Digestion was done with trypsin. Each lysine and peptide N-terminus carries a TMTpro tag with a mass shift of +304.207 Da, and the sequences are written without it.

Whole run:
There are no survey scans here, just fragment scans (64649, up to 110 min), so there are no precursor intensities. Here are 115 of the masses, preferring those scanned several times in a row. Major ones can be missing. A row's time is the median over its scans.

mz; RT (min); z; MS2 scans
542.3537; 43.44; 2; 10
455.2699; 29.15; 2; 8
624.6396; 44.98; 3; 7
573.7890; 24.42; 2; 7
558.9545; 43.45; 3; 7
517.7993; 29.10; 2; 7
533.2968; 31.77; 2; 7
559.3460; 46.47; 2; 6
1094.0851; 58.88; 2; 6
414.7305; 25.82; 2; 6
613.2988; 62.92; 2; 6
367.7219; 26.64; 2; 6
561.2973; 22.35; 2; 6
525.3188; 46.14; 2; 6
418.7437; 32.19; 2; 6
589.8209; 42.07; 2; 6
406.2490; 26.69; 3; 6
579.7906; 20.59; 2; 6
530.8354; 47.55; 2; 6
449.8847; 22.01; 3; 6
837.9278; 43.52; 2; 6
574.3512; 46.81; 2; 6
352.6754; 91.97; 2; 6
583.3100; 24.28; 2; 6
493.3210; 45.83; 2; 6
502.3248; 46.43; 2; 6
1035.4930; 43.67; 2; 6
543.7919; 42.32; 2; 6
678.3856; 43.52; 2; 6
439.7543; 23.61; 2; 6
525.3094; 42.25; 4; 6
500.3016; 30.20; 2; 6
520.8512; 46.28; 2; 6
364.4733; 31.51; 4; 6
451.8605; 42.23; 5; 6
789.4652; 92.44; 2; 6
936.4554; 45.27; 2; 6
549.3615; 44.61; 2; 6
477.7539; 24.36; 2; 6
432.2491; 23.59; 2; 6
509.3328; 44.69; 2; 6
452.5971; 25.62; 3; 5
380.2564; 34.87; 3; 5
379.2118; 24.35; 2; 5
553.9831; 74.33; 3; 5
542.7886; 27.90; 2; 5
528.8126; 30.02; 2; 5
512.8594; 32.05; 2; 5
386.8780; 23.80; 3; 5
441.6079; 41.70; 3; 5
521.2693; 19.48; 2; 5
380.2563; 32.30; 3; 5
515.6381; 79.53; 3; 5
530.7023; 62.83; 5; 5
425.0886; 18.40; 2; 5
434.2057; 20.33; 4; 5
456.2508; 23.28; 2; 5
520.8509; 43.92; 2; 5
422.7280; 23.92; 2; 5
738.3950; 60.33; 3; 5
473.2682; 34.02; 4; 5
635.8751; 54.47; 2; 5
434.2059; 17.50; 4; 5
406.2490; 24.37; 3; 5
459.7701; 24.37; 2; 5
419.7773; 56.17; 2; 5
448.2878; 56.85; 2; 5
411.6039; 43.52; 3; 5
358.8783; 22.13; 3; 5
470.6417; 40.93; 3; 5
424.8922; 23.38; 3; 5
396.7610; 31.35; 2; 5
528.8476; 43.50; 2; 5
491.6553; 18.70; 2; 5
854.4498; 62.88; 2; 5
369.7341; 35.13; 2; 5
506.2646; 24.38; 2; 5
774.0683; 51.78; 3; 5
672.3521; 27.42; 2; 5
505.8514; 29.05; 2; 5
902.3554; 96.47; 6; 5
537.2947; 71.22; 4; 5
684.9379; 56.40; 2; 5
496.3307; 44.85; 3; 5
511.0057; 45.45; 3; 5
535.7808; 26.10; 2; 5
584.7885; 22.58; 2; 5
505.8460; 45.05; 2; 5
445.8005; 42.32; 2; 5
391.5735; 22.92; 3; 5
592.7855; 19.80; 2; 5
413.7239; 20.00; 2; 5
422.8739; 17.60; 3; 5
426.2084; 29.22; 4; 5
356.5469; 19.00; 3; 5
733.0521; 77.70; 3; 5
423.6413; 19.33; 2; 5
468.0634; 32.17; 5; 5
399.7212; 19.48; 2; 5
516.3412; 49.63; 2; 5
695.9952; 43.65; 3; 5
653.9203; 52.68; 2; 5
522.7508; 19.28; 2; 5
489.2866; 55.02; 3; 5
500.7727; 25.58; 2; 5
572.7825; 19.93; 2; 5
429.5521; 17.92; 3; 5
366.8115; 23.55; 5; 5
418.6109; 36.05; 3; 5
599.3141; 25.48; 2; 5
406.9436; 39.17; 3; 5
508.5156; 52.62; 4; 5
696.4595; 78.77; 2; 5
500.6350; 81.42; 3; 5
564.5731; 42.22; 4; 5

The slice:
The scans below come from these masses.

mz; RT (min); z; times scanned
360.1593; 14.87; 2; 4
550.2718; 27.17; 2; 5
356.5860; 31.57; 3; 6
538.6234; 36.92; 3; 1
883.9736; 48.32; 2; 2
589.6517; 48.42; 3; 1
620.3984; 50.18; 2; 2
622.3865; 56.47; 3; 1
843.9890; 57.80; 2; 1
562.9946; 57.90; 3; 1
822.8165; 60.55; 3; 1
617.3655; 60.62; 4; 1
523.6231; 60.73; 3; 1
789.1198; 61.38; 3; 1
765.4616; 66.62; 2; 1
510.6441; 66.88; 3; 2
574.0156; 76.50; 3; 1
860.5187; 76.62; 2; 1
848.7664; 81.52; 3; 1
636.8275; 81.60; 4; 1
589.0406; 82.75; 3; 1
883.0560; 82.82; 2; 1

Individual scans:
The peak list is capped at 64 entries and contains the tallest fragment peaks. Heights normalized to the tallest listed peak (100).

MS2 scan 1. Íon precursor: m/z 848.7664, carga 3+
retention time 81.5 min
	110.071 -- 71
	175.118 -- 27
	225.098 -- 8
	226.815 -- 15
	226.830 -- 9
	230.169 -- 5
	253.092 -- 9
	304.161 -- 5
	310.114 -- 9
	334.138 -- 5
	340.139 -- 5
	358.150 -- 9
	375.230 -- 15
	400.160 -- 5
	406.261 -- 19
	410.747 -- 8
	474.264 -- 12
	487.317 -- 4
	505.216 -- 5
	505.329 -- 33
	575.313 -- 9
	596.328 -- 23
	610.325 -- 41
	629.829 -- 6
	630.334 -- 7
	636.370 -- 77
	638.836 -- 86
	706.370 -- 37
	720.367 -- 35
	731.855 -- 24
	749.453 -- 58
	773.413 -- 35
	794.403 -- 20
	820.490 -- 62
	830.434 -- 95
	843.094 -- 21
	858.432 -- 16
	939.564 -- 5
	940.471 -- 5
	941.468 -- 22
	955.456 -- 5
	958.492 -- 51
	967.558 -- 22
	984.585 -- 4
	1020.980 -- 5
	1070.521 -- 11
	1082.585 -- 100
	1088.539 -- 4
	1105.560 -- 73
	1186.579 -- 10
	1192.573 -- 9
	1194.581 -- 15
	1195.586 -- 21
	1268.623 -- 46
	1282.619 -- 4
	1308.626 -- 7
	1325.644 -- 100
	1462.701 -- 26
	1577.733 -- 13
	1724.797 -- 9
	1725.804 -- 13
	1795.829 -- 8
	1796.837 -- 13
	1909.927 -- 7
Putative peptide: TVMLAFDHGYFQGPTTGLER 99%
Peaks accounted for:
  110.071 H immonium
  175.118 y1+
  225.098 internal DH-CO
  253.092 internal DH
  304.161 y2+
  310.114 internal DHG
  334.138 internal AFD
  358.150 internal HGY
  400.160 internal FDH
  406.261 b1+
  474.264 y4+
  487.317 b2-H2O+
  505.216 internal HGYF
  505.329 b2+
  575.313 y5+
  610.325 b8++
  629.829 b9-H2O++
  630.334 b9-H2O++ M+1
  636.370 b3+
  638.836 b9++
  720.367 b10++
  731.855 y13++
  749.453 b4+
  773.413 y7+
  820.490 b5+
  830.434 y8+
  843.094 precursor-NH3+++
  939.564 a6+
  941.468 y9-NH3+
  958.492 y9+
  967.558 b6+
  1082.585 b7+
  1088.539 y10-NH3+
  1105.560 y10+
  1268.623 y11+
  1308.626 y12-NH3+
  1325.644 y12+
  1462.701 y13+
  1577.733 y14+
  1724.797 y15+
  1725.804 y15+ M+1
  1795.829 y16+
  1796.837 y16+ M+1

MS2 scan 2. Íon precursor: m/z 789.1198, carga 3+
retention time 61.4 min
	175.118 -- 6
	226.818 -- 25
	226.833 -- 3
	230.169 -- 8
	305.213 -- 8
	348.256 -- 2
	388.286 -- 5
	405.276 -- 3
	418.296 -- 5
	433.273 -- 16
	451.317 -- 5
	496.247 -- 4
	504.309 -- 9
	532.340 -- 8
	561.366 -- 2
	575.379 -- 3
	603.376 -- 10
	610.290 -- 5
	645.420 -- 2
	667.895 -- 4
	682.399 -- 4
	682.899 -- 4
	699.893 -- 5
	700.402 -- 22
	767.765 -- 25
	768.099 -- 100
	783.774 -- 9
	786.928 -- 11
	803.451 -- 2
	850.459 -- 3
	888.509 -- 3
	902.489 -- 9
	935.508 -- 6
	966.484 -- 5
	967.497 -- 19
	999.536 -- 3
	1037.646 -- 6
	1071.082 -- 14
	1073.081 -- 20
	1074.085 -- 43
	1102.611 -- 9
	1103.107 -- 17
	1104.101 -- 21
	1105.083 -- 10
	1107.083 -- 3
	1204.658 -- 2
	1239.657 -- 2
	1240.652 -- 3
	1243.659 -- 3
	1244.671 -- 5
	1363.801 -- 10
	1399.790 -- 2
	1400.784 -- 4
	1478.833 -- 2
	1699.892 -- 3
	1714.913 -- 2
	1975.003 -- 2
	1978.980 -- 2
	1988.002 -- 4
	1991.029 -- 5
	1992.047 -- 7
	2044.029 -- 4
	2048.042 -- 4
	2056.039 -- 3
Putative peptide: LNIDQNPGTAPKYGIR 90%
Peaks accounted for:
  175.118 y1+
  305.213 whole tag
  418.296 b1+
  532.340 b2+
  645.420 b3+
  682.399 y10++
  682.899 y10++ M+1
  803.451 y12++
  888.509 b5+
  1037.646 y6+
  1239.657 b9-H2O+
  1240.652 b9-NH3+
  1363.801 y10+
Apparently also in the isolation window: QAVTM[Oxidation]DKPFLNAYSR (3+, m/z 789.10): y4+ 496.247, b2+ 504.309, b3+ 603.376, y5+ 610.290, b6+ 966.484, y8+ 967.497, y9+ 1399.790

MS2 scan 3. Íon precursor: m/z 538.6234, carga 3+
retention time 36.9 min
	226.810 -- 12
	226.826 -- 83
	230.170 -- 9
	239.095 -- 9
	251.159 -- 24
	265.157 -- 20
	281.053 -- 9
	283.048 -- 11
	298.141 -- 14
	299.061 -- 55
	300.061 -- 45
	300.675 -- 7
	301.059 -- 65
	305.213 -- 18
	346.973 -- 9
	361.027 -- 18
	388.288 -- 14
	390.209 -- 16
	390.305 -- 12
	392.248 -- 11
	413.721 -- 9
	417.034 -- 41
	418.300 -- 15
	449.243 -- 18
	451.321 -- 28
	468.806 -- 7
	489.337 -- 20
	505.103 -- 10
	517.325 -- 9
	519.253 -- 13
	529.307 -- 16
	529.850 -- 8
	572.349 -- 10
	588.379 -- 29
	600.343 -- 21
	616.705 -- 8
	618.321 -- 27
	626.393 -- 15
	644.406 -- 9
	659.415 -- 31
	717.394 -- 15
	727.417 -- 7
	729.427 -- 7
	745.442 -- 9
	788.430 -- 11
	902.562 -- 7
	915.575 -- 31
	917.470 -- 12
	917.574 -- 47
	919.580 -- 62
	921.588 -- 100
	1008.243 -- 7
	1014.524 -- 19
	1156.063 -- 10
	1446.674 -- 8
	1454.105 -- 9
Putative peptide: SHAPEAVVEGASR 99%
Peaks accounted for:
  265.157 b2++
  300.675 b3++
  305.213 whole tag
  390.209 y4+
  392.248 b1+
  413.721 b5++
  449.243 b6++
  519.253 y5+
  529.307 b2+
  572.349 a3+
  600.343 b3+
  618.321 y6+
  717.394 y7+
  788.430 y8+
  917.470 y9+
  1014.524 y10+

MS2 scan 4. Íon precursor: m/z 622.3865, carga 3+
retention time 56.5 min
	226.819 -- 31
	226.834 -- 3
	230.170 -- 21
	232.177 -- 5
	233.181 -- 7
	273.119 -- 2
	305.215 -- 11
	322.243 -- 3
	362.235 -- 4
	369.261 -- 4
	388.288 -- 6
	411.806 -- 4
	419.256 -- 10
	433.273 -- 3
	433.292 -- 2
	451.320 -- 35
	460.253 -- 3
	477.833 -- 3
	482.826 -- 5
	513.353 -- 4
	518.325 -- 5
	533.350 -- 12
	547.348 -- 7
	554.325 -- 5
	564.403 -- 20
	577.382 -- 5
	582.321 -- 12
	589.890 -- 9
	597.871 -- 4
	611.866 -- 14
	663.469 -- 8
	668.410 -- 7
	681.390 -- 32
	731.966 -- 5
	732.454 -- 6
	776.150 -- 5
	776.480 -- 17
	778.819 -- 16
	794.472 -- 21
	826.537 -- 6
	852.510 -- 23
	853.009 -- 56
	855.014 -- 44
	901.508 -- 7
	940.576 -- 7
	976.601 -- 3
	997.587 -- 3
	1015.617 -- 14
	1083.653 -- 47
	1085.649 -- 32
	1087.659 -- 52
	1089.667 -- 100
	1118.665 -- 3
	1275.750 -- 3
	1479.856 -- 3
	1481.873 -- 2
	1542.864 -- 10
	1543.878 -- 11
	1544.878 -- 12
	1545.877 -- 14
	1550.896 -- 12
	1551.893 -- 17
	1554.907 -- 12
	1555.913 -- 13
Putative peptide: QKVTLVQGIDR 90%
Peaks accounted for:
  273.119 y2-NH3+
  305.215 whole tag
  433.273 b1+
  433.292 b2++
  460.253 y4+
  482.826 b3++
  533.350 b4++
  589.890 b5++
  731.966 b8++
  901.508 y8+

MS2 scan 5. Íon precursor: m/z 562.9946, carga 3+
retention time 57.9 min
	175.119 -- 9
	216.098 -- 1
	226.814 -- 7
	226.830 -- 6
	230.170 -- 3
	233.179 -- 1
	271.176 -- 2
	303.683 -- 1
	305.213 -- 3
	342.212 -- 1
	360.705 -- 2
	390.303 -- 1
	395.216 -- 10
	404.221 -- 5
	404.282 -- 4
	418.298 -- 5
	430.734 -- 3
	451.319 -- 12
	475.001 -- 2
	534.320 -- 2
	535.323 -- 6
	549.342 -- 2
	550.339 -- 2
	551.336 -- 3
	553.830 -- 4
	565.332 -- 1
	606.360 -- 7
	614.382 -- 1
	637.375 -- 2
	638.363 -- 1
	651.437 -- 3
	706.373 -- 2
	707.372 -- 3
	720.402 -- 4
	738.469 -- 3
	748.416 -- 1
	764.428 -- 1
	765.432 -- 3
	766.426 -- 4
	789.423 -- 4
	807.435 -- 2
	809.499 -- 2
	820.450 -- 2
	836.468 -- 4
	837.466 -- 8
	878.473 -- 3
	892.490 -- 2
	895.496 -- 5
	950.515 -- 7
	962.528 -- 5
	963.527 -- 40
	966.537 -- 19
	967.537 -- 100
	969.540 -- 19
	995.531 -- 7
Putative peptide: VMANSAASSLK 90%
Peaks accounted for:
  305.213 whole tag
  404.282 b1+
  451.319 y1+
  535.323 b2+
  606.360 b3+
  651.437 y3+
  720.402 b4+
  738.469 y4+
  789.423 b5-H2O+
  807.435 b5+
  809.499 y5+
  878.473 b6+

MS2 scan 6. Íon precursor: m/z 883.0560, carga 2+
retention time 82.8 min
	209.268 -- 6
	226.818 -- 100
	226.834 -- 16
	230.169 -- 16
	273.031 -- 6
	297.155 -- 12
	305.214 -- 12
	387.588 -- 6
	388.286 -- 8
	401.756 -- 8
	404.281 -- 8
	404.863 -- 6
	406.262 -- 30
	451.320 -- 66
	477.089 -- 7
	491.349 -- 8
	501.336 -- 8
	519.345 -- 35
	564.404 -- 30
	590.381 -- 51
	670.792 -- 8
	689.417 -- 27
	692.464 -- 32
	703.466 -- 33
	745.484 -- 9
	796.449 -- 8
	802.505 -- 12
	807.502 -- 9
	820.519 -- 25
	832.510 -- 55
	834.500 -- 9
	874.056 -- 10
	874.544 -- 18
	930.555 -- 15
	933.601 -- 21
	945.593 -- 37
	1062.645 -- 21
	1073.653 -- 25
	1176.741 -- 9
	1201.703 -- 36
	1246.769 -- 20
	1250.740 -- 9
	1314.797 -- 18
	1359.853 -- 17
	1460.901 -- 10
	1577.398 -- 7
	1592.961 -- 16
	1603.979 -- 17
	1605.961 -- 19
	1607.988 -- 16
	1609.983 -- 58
Putative peptide: TIALELQQLK 99%
Peaks accounted for:
  305.214 whole tag
  406.262 b1+
  451.320 y1+
  491.349 a2+
  501.336 b2-H2O+
  519.345 b2+
  564.404 y2+
  590.381 b3+
  692.464 y3+
  703.466 b4+
  802.505 y4-H2O+
  820.519 y4+
  832.510 b5+
  874.056 precursor-H2O++
  874.544 precursor-NH3++
  933.601 y5+
  945.593 b6+
  1062.645 y6+
  1073.653 b7+
  1201.703 b8+
  1246.769 y8+
  1314.797 b9+
  1359.853 y9+

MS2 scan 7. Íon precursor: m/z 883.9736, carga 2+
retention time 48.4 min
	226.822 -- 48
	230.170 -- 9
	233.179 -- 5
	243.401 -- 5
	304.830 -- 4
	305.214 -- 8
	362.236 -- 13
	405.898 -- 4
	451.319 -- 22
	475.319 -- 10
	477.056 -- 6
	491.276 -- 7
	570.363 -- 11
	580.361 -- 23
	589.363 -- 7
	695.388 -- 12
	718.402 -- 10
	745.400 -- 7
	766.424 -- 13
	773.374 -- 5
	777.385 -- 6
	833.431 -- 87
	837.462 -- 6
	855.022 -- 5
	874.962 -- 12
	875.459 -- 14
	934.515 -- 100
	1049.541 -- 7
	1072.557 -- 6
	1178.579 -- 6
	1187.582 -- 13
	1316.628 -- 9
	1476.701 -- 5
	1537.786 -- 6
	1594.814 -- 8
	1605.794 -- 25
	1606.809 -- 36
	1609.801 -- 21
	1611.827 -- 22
Putative peptide: GLNEDPAADEK 99%
Peaks accounted for:
  305.214 whole tag
  362.236 b1+
  451.319 y1+
  475.319 b2+
  580.361 y2+
  589.363 b3+
  695.388 y3+
  718.402 b4+
  766.424 y4+
  833.431 b5+
  837.462 y5+
  874.962 precursor-H2O++
  875.459 precursor-NH3++
  934.515 y6+
  1049.541 y7+
  1072.557 b8+
  1178.579 y8+
  1187.582 b9+
  1316.628 b10+

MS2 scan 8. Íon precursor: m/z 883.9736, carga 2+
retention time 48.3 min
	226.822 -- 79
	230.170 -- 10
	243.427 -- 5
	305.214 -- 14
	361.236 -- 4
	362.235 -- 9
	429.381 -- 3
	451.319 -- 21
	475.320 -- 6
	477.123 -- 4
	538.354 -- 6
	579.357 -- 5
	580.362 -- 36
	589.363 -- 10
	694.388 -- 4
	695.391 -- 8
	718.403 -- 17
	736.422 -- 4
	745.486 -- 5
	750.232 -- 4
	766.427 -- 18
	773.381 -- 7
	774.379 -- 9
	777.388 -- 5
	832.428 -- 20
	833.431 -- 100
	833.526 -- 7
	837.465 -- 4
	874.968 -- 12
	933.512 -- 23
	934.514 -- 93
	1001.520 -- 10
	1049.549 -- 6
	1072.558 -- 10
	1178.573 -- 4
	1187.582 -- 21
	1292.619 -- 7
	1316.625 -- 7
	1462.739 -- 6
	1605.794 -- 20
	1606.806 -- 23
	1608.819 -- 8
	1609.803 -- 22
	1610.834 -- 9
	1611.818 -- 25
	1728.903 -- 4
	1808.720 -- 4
Same precursor as scan 7 and at about the same time. Recurring here: scan 7's y1+, y2+, y3+, y4+, y5+, y6+, y7+ and y8+.
Putative peptide: GLNEDPAADEK 99%
Peaks accounted for:
  305.214 whole tag
  362.235 b1+
  451.319 y1+
  475.320 b2+
  580.362 y2+
  589.363 b3+
  695.391 y3+
  718.403 b4+
  766.427 y4+
  833.431 b5+
  837.465 y5+
  874.968 precursor-H2O++
  934.514 y6+
  1001.520 b7+
  1049.549 y7+
  1072.558 b8+
  1178.573 y8+
  1187.582 b9+
  1292.619 y9+
  1316.625 b10+

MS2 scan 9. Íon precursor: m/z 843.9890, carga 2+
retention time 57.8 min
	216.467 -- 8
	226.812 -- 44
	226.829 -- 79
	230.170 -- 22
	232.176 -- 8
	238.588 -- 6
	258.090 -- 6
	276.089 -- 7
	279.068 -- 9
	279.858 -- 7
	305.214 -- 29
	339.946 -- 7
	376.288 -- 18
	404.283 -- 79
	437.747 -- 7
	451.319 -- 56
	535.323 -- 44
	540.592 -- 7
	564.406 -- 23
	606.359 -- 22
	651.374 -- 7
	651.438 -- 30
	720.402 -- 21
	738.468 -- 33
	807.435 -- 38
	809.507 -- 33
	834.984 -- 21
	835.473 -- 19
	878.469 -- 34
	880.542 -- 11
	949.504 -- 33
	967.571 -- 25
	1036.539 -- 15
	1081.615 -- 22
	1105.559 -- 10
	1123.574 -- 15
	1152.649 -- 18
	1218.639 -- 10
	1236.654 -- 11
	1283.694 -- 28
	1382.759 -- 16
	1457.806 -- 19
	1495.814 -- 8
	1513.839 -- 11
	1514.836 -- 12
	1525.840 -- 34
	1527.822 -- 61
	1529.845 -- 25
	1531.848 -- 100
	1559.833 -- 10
The same neutral mass as scan 5, in a different charge state and at about the same time. Shared peaks include scan 5's b3+, b4+, b5+, b6+, y1+, y3+, y4+ and y5+.
Putative peptide: VMANSAASSLK 99%
Peaks accounted for:
  305.214 whole tag
  376.288 a1+
  404.283 b1+
  451.319 y1+
  535.323 b2+
  564.406 y2+
  606.359 b3+
  651.438 y3+
  720.402 b4+
  738.468 y4+
  807.435 b5+
  809.507 y5+
  834.984 precursor-H2O++
  835.473 precursor-NH3++
  878.469 b6+
  880.542 y6+
  949.504 b7+
  967.571 y7+
  1036.539 b8+
  1081.615 y8+
  1105.559 b9-H2O+
  1123.574 b9+
  1152.649 y9+
  1218.639 b10-H2O+
  1236.654 b10+
  1283.694 y10+

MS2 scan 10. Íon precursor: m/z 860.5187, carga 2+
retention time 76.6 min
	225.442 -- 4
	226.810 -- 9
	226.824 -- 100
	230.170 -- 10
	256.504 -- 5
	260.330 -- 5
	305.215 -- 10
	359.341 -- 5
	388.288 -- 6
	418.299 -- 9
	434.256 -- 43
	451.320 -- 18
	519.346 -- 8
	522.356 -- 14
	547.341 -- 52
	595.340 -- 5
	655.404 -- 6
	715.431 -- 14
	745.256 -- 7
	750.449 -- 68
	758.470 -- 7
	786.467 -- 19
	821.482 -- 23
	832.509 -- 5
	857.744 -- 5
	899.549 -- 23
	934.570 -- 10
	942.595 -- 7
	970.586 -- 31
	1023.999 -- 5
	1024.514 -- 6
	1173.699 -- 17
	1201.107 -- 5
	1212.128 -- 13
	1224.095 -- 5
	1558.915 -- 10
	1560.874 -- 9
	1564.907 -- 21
Putative peptide: ELPAALAPMAK 99%
Peaks accounted for:
  305.215 whole tag
  434.256 b1+
  451.320 y1+
  519.346 a2+
  522.356 y2+
  547.341 b2+
  715.431 b4+
  750.449 y4+
  758.470 a5+
  786.467 b5+
  821.482 y5+
  899.549 b6+
  934.570 y6+
  942.595 a7+
  970.586 b7+
  1173.699 y9+

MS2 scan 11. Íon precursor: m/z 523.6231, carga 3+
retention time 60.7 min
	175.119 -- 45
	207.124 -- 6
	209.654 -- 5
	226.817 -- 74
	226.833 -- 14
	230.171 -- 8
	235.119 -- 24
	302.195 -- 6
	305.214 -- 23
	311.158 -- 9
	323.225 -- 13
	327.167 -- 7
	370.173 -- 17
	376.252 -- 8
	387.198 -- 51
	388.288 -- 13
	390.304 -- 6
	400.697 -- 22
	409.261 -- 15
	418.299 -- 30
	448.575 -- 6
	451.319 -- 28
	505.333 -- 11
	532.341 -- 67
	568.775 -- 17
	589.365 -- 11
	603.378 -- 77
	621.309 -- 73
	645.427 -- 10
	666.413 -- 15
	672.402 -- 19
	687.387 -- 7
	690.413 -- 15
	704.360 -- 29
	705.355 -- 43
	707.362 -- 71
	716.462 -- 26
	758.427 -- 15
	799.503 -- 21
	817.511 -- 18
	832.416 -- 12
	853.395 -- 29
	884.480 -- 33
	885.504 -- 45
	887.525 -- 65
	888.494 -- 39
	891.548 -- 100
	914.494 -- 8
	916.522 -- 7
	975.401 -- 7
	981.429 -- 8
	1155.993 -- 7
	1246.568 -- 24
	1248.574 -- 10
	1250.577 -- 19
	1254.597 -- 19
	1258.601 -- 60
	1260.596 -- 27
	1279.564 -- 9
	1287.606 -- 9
Putative peptide: LNALTMPHPDR 99%
Peaks accounted for:
  175.119 y1+
  305.214 whole tag
  311.158 y5++
  370.173 y3-NH3+
  387.198 y3+
  390.304 a1+
  418.299 b1+
  532.341 b2+
  603.378 b3+
  621.309 y5+
  716.462 b4+
  799.503 b5-H2O+
  817.511 b5+
  853.395 y7+

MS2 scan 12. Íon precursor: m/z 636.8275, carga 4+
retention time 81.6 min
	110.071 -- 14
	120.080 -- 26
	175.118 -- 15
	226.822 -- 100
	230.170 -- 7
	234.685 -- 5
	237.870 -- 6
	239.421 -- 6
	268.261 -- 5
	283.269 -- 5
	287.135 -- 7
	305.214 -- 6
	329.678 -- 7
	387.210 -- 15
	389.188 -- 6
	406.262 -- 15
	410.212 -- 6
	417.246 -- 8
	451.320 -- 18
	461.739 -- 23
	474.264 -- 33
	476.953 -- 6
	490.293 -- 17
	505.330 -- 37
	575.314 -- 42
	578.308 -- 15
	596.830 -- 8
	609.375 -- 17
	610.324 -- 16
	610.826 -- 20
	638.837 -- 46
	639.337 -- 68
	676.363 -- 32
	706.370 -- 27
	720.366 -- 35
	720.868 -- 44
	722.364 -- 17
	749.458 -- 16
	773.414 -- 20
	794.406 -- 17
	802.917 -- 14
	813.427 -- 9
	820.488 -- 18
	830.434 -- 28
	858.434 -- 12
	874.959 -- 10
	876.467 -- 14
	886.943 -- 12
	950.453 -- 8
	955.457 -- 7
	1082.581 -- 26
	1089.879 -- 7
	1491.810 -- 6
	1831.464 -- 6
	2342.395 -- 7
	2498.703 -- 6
Same neutral mass as scan 1, at another charge and at about the same time. Recurring here: that scan's b8++, b9++, b10++, y1+, y4+, y5+, y7+ and y8+.
Putative peptide: TVMLAFDHGYFQGPTTGLER 99%
Peaks accounted for:
  110.071 H immonium
  120.080 F immonium
  175.118 y1+
  287.135 y2-NH3+
  305.214 whole tag
  329.678 y6-H2O++
  387.210 y7++
  406.262 b1+
  417.246 y3+
  474.264 y4+
  505.330 b2+
  575.314 y5+
  610.324 b8++
  610.826 b8++ M+1
  638.837 b9++
  639.337 b9++ M+1
  676.363 y6+
  720.366 b10++
  720.868 b10++ M+1
  749.458 b4+
  773.414 y7+
  820.488 b5+
  830.434 y8+
  1082.581 b7+

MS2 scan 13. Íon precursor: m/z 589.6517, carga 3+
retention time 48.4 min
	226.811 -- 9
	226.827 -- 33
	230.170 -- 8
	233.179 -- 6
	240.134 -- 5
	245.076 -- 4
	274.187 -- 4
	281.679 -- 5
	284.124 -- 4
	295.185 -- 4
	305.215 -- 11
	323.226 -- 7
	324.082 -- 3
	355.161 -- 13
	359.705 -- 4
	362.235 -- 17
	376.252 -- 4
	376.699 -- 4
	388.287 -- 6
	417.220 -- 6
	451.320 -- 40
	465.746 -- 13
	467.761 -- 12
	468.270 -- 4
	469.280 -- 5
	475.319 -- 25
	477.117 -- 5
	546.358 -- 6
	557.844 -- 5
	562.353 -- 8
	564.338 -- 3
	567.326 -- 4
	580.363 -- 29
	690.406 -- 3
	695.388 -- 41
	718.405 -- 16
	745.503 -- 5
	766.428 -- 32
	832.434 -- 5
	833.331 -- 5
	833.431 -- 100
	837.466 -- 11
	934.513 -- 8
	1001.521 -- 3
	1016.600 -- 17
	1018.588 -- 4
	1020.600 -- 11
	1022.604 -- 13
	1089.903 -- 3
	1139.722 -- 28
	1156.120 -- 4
The same neutral mass as scan 7, in a different charge state and at about the same time. Shared peaks include scan 7's b4+, b5+, y1+, y2+, y3+, y4+, y5+ and y6+.
Putative peptide: GLNEDPAADEK 99%
Peaks accounted for:
  240.134 internal PAA
  245.076 internal ED
  281.679 y2-H2O++
  284.124 internal DPA
  305.215 whole tag
  355.161 internal DPAA
  362.235 b1+
  451.320 y1+
  467.761 y6++
  475.319 b2+
  562.353 y2-H2O+
  580.363 y2+
  690.406 a4+
  695.388 y3+
  718.405 b4+
  766.428 y4+
  833.431 b5+
  837.466 y5+
  934.513 y6+
  1001.521 b7+

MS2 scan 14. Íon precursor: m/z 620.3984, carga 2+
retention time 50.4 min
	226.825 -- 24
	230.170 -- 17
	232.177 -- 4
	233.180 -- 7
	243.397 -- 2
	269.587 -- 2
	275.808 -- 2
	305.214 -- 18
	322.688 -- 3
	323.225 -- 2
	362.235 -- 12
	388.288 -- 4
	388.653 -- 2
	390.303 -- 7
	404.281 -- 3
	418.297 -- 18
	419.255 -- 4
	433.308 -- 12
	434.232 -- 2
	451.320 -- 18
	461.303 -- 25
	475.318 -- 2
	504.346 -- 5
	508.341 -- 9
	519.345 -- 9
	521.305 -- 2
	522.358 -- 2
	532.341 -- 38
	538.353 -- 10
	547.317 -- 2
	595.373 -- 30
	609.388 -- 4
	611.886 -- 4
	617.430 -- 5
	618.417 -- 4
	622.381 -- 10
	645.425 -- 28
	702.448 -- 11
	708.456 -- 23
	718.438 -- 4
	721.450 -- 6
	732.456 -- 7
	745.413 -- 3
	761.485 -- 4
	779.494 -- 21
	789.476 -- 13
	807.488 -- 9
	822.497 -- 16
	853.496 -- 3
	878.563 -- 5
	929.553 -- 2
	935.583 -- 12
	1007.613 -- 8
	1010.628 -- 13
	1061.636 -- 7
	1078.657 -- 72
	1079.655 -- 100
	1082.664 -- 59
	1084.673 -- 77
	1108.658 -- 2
Putative peptide: GVALGSK 95%
Peaks accounted for:
  305.214 whole tag
  362.235 b1+
  433.308 a2+
  451.320 y1+
  461.303 b2+
  504.346 a3+
  532.341 b3+
  538.353 y2+
  595.373 y3+
  611.886 precursor-NH3++
  617.430 a4+
  645.425 b4+
  702.448 b5+
  708.456 y4+
  761.485 y5-H2O+
  779.494 y5+
  789.476 b6+
  878.563 y6+

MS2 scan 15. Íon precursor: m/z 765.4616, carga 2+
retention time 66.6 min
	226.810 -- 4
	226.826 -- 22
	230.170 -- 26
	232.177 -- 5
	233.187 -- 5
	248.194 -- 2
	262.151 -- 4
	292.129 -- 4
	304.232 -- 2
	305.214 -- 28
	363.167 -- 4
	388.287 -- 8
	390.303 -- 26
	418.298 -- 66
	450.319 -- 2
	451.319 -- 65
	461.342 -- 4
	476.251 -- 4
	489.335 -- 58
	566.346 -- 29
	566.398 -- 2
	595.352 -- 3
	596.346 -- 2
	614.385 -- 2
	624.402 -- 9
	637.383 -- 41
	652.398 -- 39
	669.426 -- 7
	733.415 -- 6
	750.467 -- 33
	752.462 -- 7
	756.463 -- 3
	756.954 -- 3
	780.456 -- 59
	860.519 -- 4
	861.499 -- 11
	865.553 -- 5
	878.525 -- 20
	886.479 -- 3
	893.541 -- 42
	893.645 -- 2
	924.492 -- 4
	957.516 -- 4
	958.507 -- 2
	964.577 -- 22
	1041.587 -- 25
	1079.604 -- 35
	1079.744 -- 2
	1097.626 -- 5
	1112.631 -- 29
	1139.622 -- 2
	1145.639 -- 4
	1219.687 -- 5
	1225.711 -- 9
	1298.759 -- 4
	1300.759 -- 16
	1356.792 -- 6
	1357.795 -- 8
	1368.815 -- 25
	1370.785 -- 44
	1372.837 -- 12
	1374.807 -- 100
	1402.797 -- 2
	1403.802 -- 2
Putative peptide: LAYQLADK 99%
Peaks accounted for:
  292.129 internal YQ
  305.214 whole tag
  363.167 internal AYQ
  390.303 a1+
  418.298 b1+
  451.319 y1+
  461.342 a2+
  476.251 internal AYQL
  489.335 b2+
  566.346 y2+
  624.402 a3+
  637.383 y3+
  652.398 b3+
  750.467 y4+
  752.462 a4+
  756.463 precursor-H2O++
  756.954 precursor-NH3++
  780.456 b4+
  860.519 y5-H2O+
  861.499 y5-NH3+
  878.525 y5+
  893.541 b5+
  964.577 b6+
  1041.587 y6+
  1079.604 b7+
  1112.631 y7+

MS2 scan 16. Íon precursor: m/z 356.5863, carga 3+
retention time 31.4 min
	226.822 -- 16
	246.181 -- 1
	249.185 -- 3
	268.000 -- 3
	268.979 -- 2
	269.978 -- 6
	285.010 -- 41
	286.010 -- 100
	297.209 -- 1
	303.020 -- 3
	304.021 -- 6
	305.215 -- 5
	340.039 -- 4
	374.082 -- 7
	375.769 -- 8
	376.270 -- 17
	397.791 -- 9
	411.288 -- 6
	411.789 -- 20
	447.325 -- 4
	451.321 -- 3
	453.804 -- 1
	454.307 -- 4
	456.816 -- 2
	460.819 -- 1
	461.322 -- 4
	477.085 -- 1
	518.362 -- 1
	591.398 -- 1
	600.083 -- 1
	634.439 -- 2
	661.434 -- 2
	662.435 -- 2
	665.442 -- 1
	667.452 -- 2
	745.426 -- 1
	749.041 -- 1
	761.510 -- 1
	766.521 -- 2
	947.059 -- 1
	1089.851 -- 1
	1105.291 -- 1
Putative peptide: no peptide assigned

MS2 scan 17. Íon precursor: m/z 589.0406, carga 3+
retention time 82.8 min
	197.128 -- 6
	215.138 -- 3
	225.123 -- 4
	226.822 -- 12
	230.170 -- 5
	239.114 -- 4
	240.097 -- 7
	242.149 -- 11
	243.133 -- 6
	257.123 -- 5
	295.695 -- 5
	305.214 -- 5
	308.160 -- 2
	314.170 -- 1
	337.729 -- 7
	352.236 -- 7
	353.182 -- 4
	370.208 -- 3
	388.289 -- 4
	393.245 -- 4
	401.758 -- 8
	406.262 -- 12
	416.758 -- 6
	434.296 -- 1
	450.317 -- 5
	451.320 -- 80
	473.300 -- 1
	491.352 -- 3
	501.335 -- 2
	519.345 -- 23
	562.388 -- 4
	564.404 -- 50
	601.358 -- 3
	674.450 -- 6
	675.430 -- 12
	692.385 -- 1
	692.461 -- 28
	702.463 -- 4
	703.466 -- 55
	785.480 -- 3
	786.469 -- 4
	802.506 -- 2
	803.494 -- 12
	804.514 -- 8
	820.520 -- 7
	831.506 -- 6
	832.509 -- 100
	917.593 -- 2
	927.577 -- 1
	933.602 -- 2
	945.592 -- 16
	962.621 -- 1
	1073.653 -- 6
Same neutral mass as scan 6, at another charge and at about the same time. Shared peaks include that scan's b5+, b6+, b7+, y1+, y2+, y3+, y4+ and y5+.
Putative peptide: TIALELQQLK 99%
Peaks accounted for:
  215.138 internal LE-CO
  225.123 internal LE-H2O
  242.149 internal LQ
  243.133 internal LE
  257.123 internal QQ
  305.214 whole tag
  314.170 internal ALE
  370.208 internal LQQ
  406.262 b1+
  434.296 y1-NH3+
  451.320 y1+
  491.352 a2+
  501.335 b2-H2O+
  519.345 b2+
  562.388 a3+
  564.404 y2+
  674.450 y3-H2O+
  675.430 y3-NH3+
  692.461 y3+
  703.466 b4+
  802.506 y4-H2O+
  803.494 y4-NH3+
  804.514 a5+
  820.520 y4+
  832.509 b5+
  917.593 a6+
  927.577 b6-H2O+
  933.602 y5+
  945.592 b6+
  1073.653 b7+

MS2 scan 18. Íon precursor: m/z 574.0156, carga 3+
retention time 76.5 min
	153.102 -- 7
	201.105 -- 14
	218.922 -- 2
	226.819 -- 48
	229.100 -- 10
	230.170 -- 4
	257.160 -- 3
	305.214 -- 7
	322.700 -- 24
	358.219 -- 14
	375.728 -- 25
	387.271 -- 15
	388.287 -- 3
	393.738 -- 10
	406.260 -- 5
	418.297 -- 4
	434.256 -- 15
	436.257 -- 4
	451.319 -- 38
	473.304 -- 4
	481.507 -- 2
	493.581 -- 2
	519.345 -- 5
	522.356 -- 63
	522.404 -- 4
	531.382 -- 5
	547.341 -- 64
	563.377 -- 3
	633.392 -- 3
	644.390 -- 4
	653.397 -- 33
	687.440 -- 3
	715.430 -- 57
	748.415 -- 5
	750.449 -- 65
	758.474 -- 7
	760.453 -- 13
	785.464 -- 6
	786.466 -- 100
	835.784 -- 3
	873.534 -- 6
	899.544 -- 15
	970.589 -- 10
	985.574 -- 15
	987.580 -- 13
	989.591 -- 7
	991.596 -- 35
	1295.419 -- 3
Same neutral mass as scan 10, in a different charge state and at about the same time. Recurring here: scan 10's b2+, b4+, b5+, b6+, b7+, y1+, y2+ and y4+.
Putative peptide: ELPAALAPMAK 99%
Peaks accounted for:
  201.105 internal PM-CO
  229.100 internal PM
  305.214 whole tag
  375.728 y4++
  406.260 a1+
  434.256 b1+
  451.319 y1+
  519.345 a2+
  522.356 y2+
  547.341 b2+
  644.390 b3+
  653.397 y3+
  715.430 b4+
  750.449 y4+
  758.474 a5+
  786.466 b5+
  899.544 b6+
  970.589 b7+

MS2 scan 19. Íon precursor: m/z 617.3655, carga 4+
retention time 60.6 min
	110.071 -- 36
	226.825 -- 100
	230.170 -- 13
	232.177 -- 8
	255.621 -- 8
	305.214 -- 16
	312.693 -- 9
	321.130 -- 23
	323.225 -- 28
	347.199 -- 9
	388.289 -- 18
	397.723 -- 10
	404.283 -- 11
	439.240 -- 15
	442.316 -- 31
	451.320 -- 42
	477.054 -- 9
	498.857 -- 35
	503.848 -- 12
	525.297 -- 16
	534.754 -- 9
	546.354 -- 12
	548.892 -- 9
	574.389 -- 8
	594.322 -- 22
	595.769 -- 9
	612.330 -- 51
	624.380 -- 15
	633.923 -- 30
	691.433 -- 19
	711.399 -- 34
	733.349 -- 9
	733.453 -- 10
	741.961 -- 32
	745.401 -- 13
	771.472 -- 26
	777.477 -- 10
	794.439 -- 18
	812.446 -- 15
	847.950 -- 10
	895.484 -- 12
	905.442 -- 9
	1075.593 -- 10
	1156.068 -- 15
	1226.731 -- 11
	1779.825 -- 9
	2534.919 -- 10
Putative peptide: GYSVTTATDGNVLKK 99%
Peaks accounted for:
  305.214 whole tag
  442.316 y2++
  451.320 y1+
  498.857 y3++
  525.297 b2+
  594.322 b3-H2O+
  612.330 b3+
  633.923 y6++
  691.433 y7++
  711.399 b4+
  733.453 y8-NH3++
  741.961 y8++
  777.477 y9++
  794.439 b5-H2O+
  812.446 b5+
  895.484 b6-H2O+

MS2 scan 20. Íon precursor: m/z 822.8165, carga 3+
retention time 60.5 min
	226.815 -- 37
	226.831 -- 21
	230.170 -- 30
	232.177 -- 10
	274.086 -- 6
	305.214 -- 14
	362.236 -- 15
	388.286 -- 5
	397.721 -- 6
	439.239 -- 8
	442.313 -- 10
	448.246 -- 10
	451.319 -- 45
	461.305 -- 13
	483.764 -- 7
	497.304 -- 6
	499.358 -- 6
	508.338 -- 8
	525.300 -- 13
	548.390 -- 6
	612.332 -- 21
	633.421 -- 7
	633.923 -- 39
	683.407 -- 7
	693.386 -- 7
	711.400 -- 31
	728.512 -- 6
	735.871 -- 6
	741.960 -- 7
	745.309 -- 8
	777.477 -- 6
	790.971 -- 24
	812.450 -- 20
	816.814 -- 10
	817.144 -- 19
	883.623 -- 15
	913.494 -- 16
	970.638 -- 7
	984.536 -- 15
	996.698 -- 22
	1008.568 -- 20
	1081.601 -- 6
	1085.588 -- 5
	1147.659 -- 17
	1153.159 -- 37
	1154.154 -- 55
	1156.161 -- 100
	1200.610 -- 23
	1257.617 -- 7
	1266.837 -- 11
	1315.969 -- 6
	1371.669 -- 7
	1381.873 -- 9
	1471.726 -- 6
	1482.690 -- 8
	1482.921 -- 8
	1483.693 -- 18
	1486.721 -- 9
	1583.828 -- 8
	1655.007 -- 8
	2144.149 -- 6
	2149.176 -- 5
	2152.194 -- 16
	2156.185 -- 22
The same neutral mass as scan 19, in a different charge state and at about the same time. The peaks in common include scan 19's b3+, b4+, b5+, y1+, y2++, y6++, y8++ and y9++.
Putative peptide: GYSVTTATDGNVLKK 99%
Peaks accounted for:
  305.214 whole tag
  362.236 b1+
  442.313 y2++
  451.319 y1+
  497.304 a2+
  525.300 b2+
  548.390 y4++
  612.332 b3+
  633.923 y6++
  683.407 a4+
  693.386 b4-H2O+
  711.400 b4+
  741.960 y8++
  777.477 y9++
  812.450 b5+
  816.814 precursor-H2O+++
  817.144 precursor-NH3+++
  883.623 y2+
  913.494 b6+
  984.536 b7+
  996.698 y3+
  1008.568 b14++
  1085.588 b8+
  1200.610 b9+
  1257.617 b10+
  1266.837 y6+
  1371.669 b11+
  1381.873 y7+
  1482.921 y8+
  1583.828 b13+
  1655.007 y10+

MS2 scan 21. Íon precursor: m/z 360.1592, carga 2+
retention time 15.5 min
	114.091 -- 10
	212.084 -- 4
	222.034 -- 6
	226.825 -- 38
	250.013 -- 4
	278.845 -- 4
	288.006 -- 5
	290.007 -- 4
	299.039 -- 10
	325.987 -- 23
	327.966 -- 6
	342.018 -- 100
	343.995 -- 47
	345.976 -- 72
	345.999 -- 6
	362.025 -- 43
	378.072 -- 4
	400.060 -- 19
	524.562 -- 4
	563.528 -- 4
Putative peptide: no reliable match

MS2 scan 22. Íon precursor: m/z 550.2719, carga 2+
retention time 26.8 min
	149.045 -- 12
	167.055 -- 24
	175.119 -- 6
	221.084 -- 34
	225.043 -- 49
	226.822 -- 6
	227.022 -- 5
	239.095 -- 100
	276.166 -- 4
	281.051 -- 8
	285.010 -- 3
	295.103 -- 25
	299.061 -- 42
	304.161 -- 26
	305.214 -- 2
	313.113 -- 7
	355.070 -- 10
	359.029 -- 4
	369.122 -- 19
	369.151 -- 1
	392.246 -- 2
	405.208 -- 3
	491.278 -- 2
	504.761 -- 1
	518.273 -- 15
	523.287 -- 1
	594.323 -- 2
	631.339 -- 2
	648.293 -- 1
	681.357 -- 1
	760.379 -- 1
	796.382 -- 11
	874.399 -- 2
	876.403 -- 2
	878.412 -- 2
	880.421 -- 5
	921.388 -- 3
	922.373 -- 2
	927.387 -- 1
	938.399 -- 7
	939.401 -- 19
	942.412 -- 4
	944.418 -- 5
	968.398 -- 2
Putative peptide: SMASDER 90%
Peaks accounted for:
  175.119 y1+
  304.161 y2+
  305.214 whole tag
  392.246 b1+
  523.287 b2+
  594.323 b3+
  681.357 b4+
  796.382 b5+

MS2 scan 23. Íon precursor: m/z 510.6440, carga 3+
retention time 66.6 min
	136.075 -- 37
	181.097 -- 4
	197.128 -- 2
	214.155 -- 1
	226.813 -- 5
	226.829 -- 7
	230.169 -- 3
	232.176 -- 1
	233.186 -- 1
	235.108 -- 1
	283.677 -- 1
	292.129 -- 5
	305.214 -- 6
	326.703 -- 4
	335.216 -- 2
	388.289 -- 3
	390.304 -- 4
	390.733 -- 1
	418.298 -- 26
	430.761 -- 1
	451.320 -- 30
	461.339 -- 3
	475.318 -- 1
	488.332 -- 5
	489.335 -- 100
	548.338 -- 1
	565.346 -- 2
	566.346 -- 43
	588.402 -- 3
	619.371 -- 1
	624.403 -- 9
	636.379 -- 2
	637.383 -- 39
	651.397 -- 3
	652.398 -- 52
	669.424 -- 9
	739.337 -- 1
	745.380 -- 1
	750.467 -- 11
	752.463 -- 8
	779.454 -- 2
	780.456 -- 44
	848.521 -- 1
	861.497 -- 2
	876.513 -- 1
Same neutral mass as scan 15, at another charge and at about the same time. The peaks in common include that scan's b1+, b2+, b3+, b4+, y1+, y2+, y3+ and y4+.
Putative peptide: LAYQLADK 99%
Peaks accounted for:
  136.075 Y immonium
  235.108 internal AY
  283.677 y2++
  292.129 internal YQ
  305.214 whole tag
  390.304 a1+
  418.298 b1+
  430.761 y5-H2O++
  451.320 y1+
  461.339 a2+
  489.335 b2+
  548.338 y2-H2O+
  566.346 y2+
  619.371 y3-H2O+
  624.403 a3+
  637.383 y3+
  652.398 b3+
  750.467 y4+
  752.463 a4+
  780.456 b4+
  861.497 y5-NH3+
  876.513 b5-NH3+

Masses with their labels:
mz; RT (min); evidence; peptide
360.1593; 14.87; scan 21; unknown
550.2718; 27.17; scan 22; SMASDER
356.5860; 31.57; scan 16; unknown
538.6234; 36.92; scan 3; SHAPEAVVEGASR
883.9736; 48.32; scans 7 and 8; GLNEDPAADEK
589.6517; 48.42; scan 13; GLNEDPAADEK
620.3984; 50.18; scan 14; GVALGSK
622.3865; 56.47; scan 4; QKVTLVQGIDR
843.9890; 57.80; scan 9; VMANSAASSLK
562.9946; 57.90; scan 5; VMANSAASSLK
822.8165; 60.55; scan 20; GYSVTTATDGNVLKK
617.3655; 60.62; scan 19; GYSVTTATDGNVLKK
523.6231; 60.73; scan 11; LNALTMPHPDR
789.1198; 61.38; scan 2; LNIDQNPGTAPKYGIR
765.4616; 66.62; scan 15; LAYQLADK
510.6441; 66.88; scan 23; LAYQLADK
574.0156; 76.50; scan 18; ELPAALAPMAK
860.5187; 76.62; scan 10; ELPAALAPMAK
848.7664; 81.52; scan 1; TVMLAFDHGYFQGPTTGLER
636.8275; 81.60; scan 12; TVMLAFDHGYFQGPTTGLER
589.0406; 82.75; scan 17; TIALELQQLK
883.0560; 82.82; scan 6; TIALELQQLK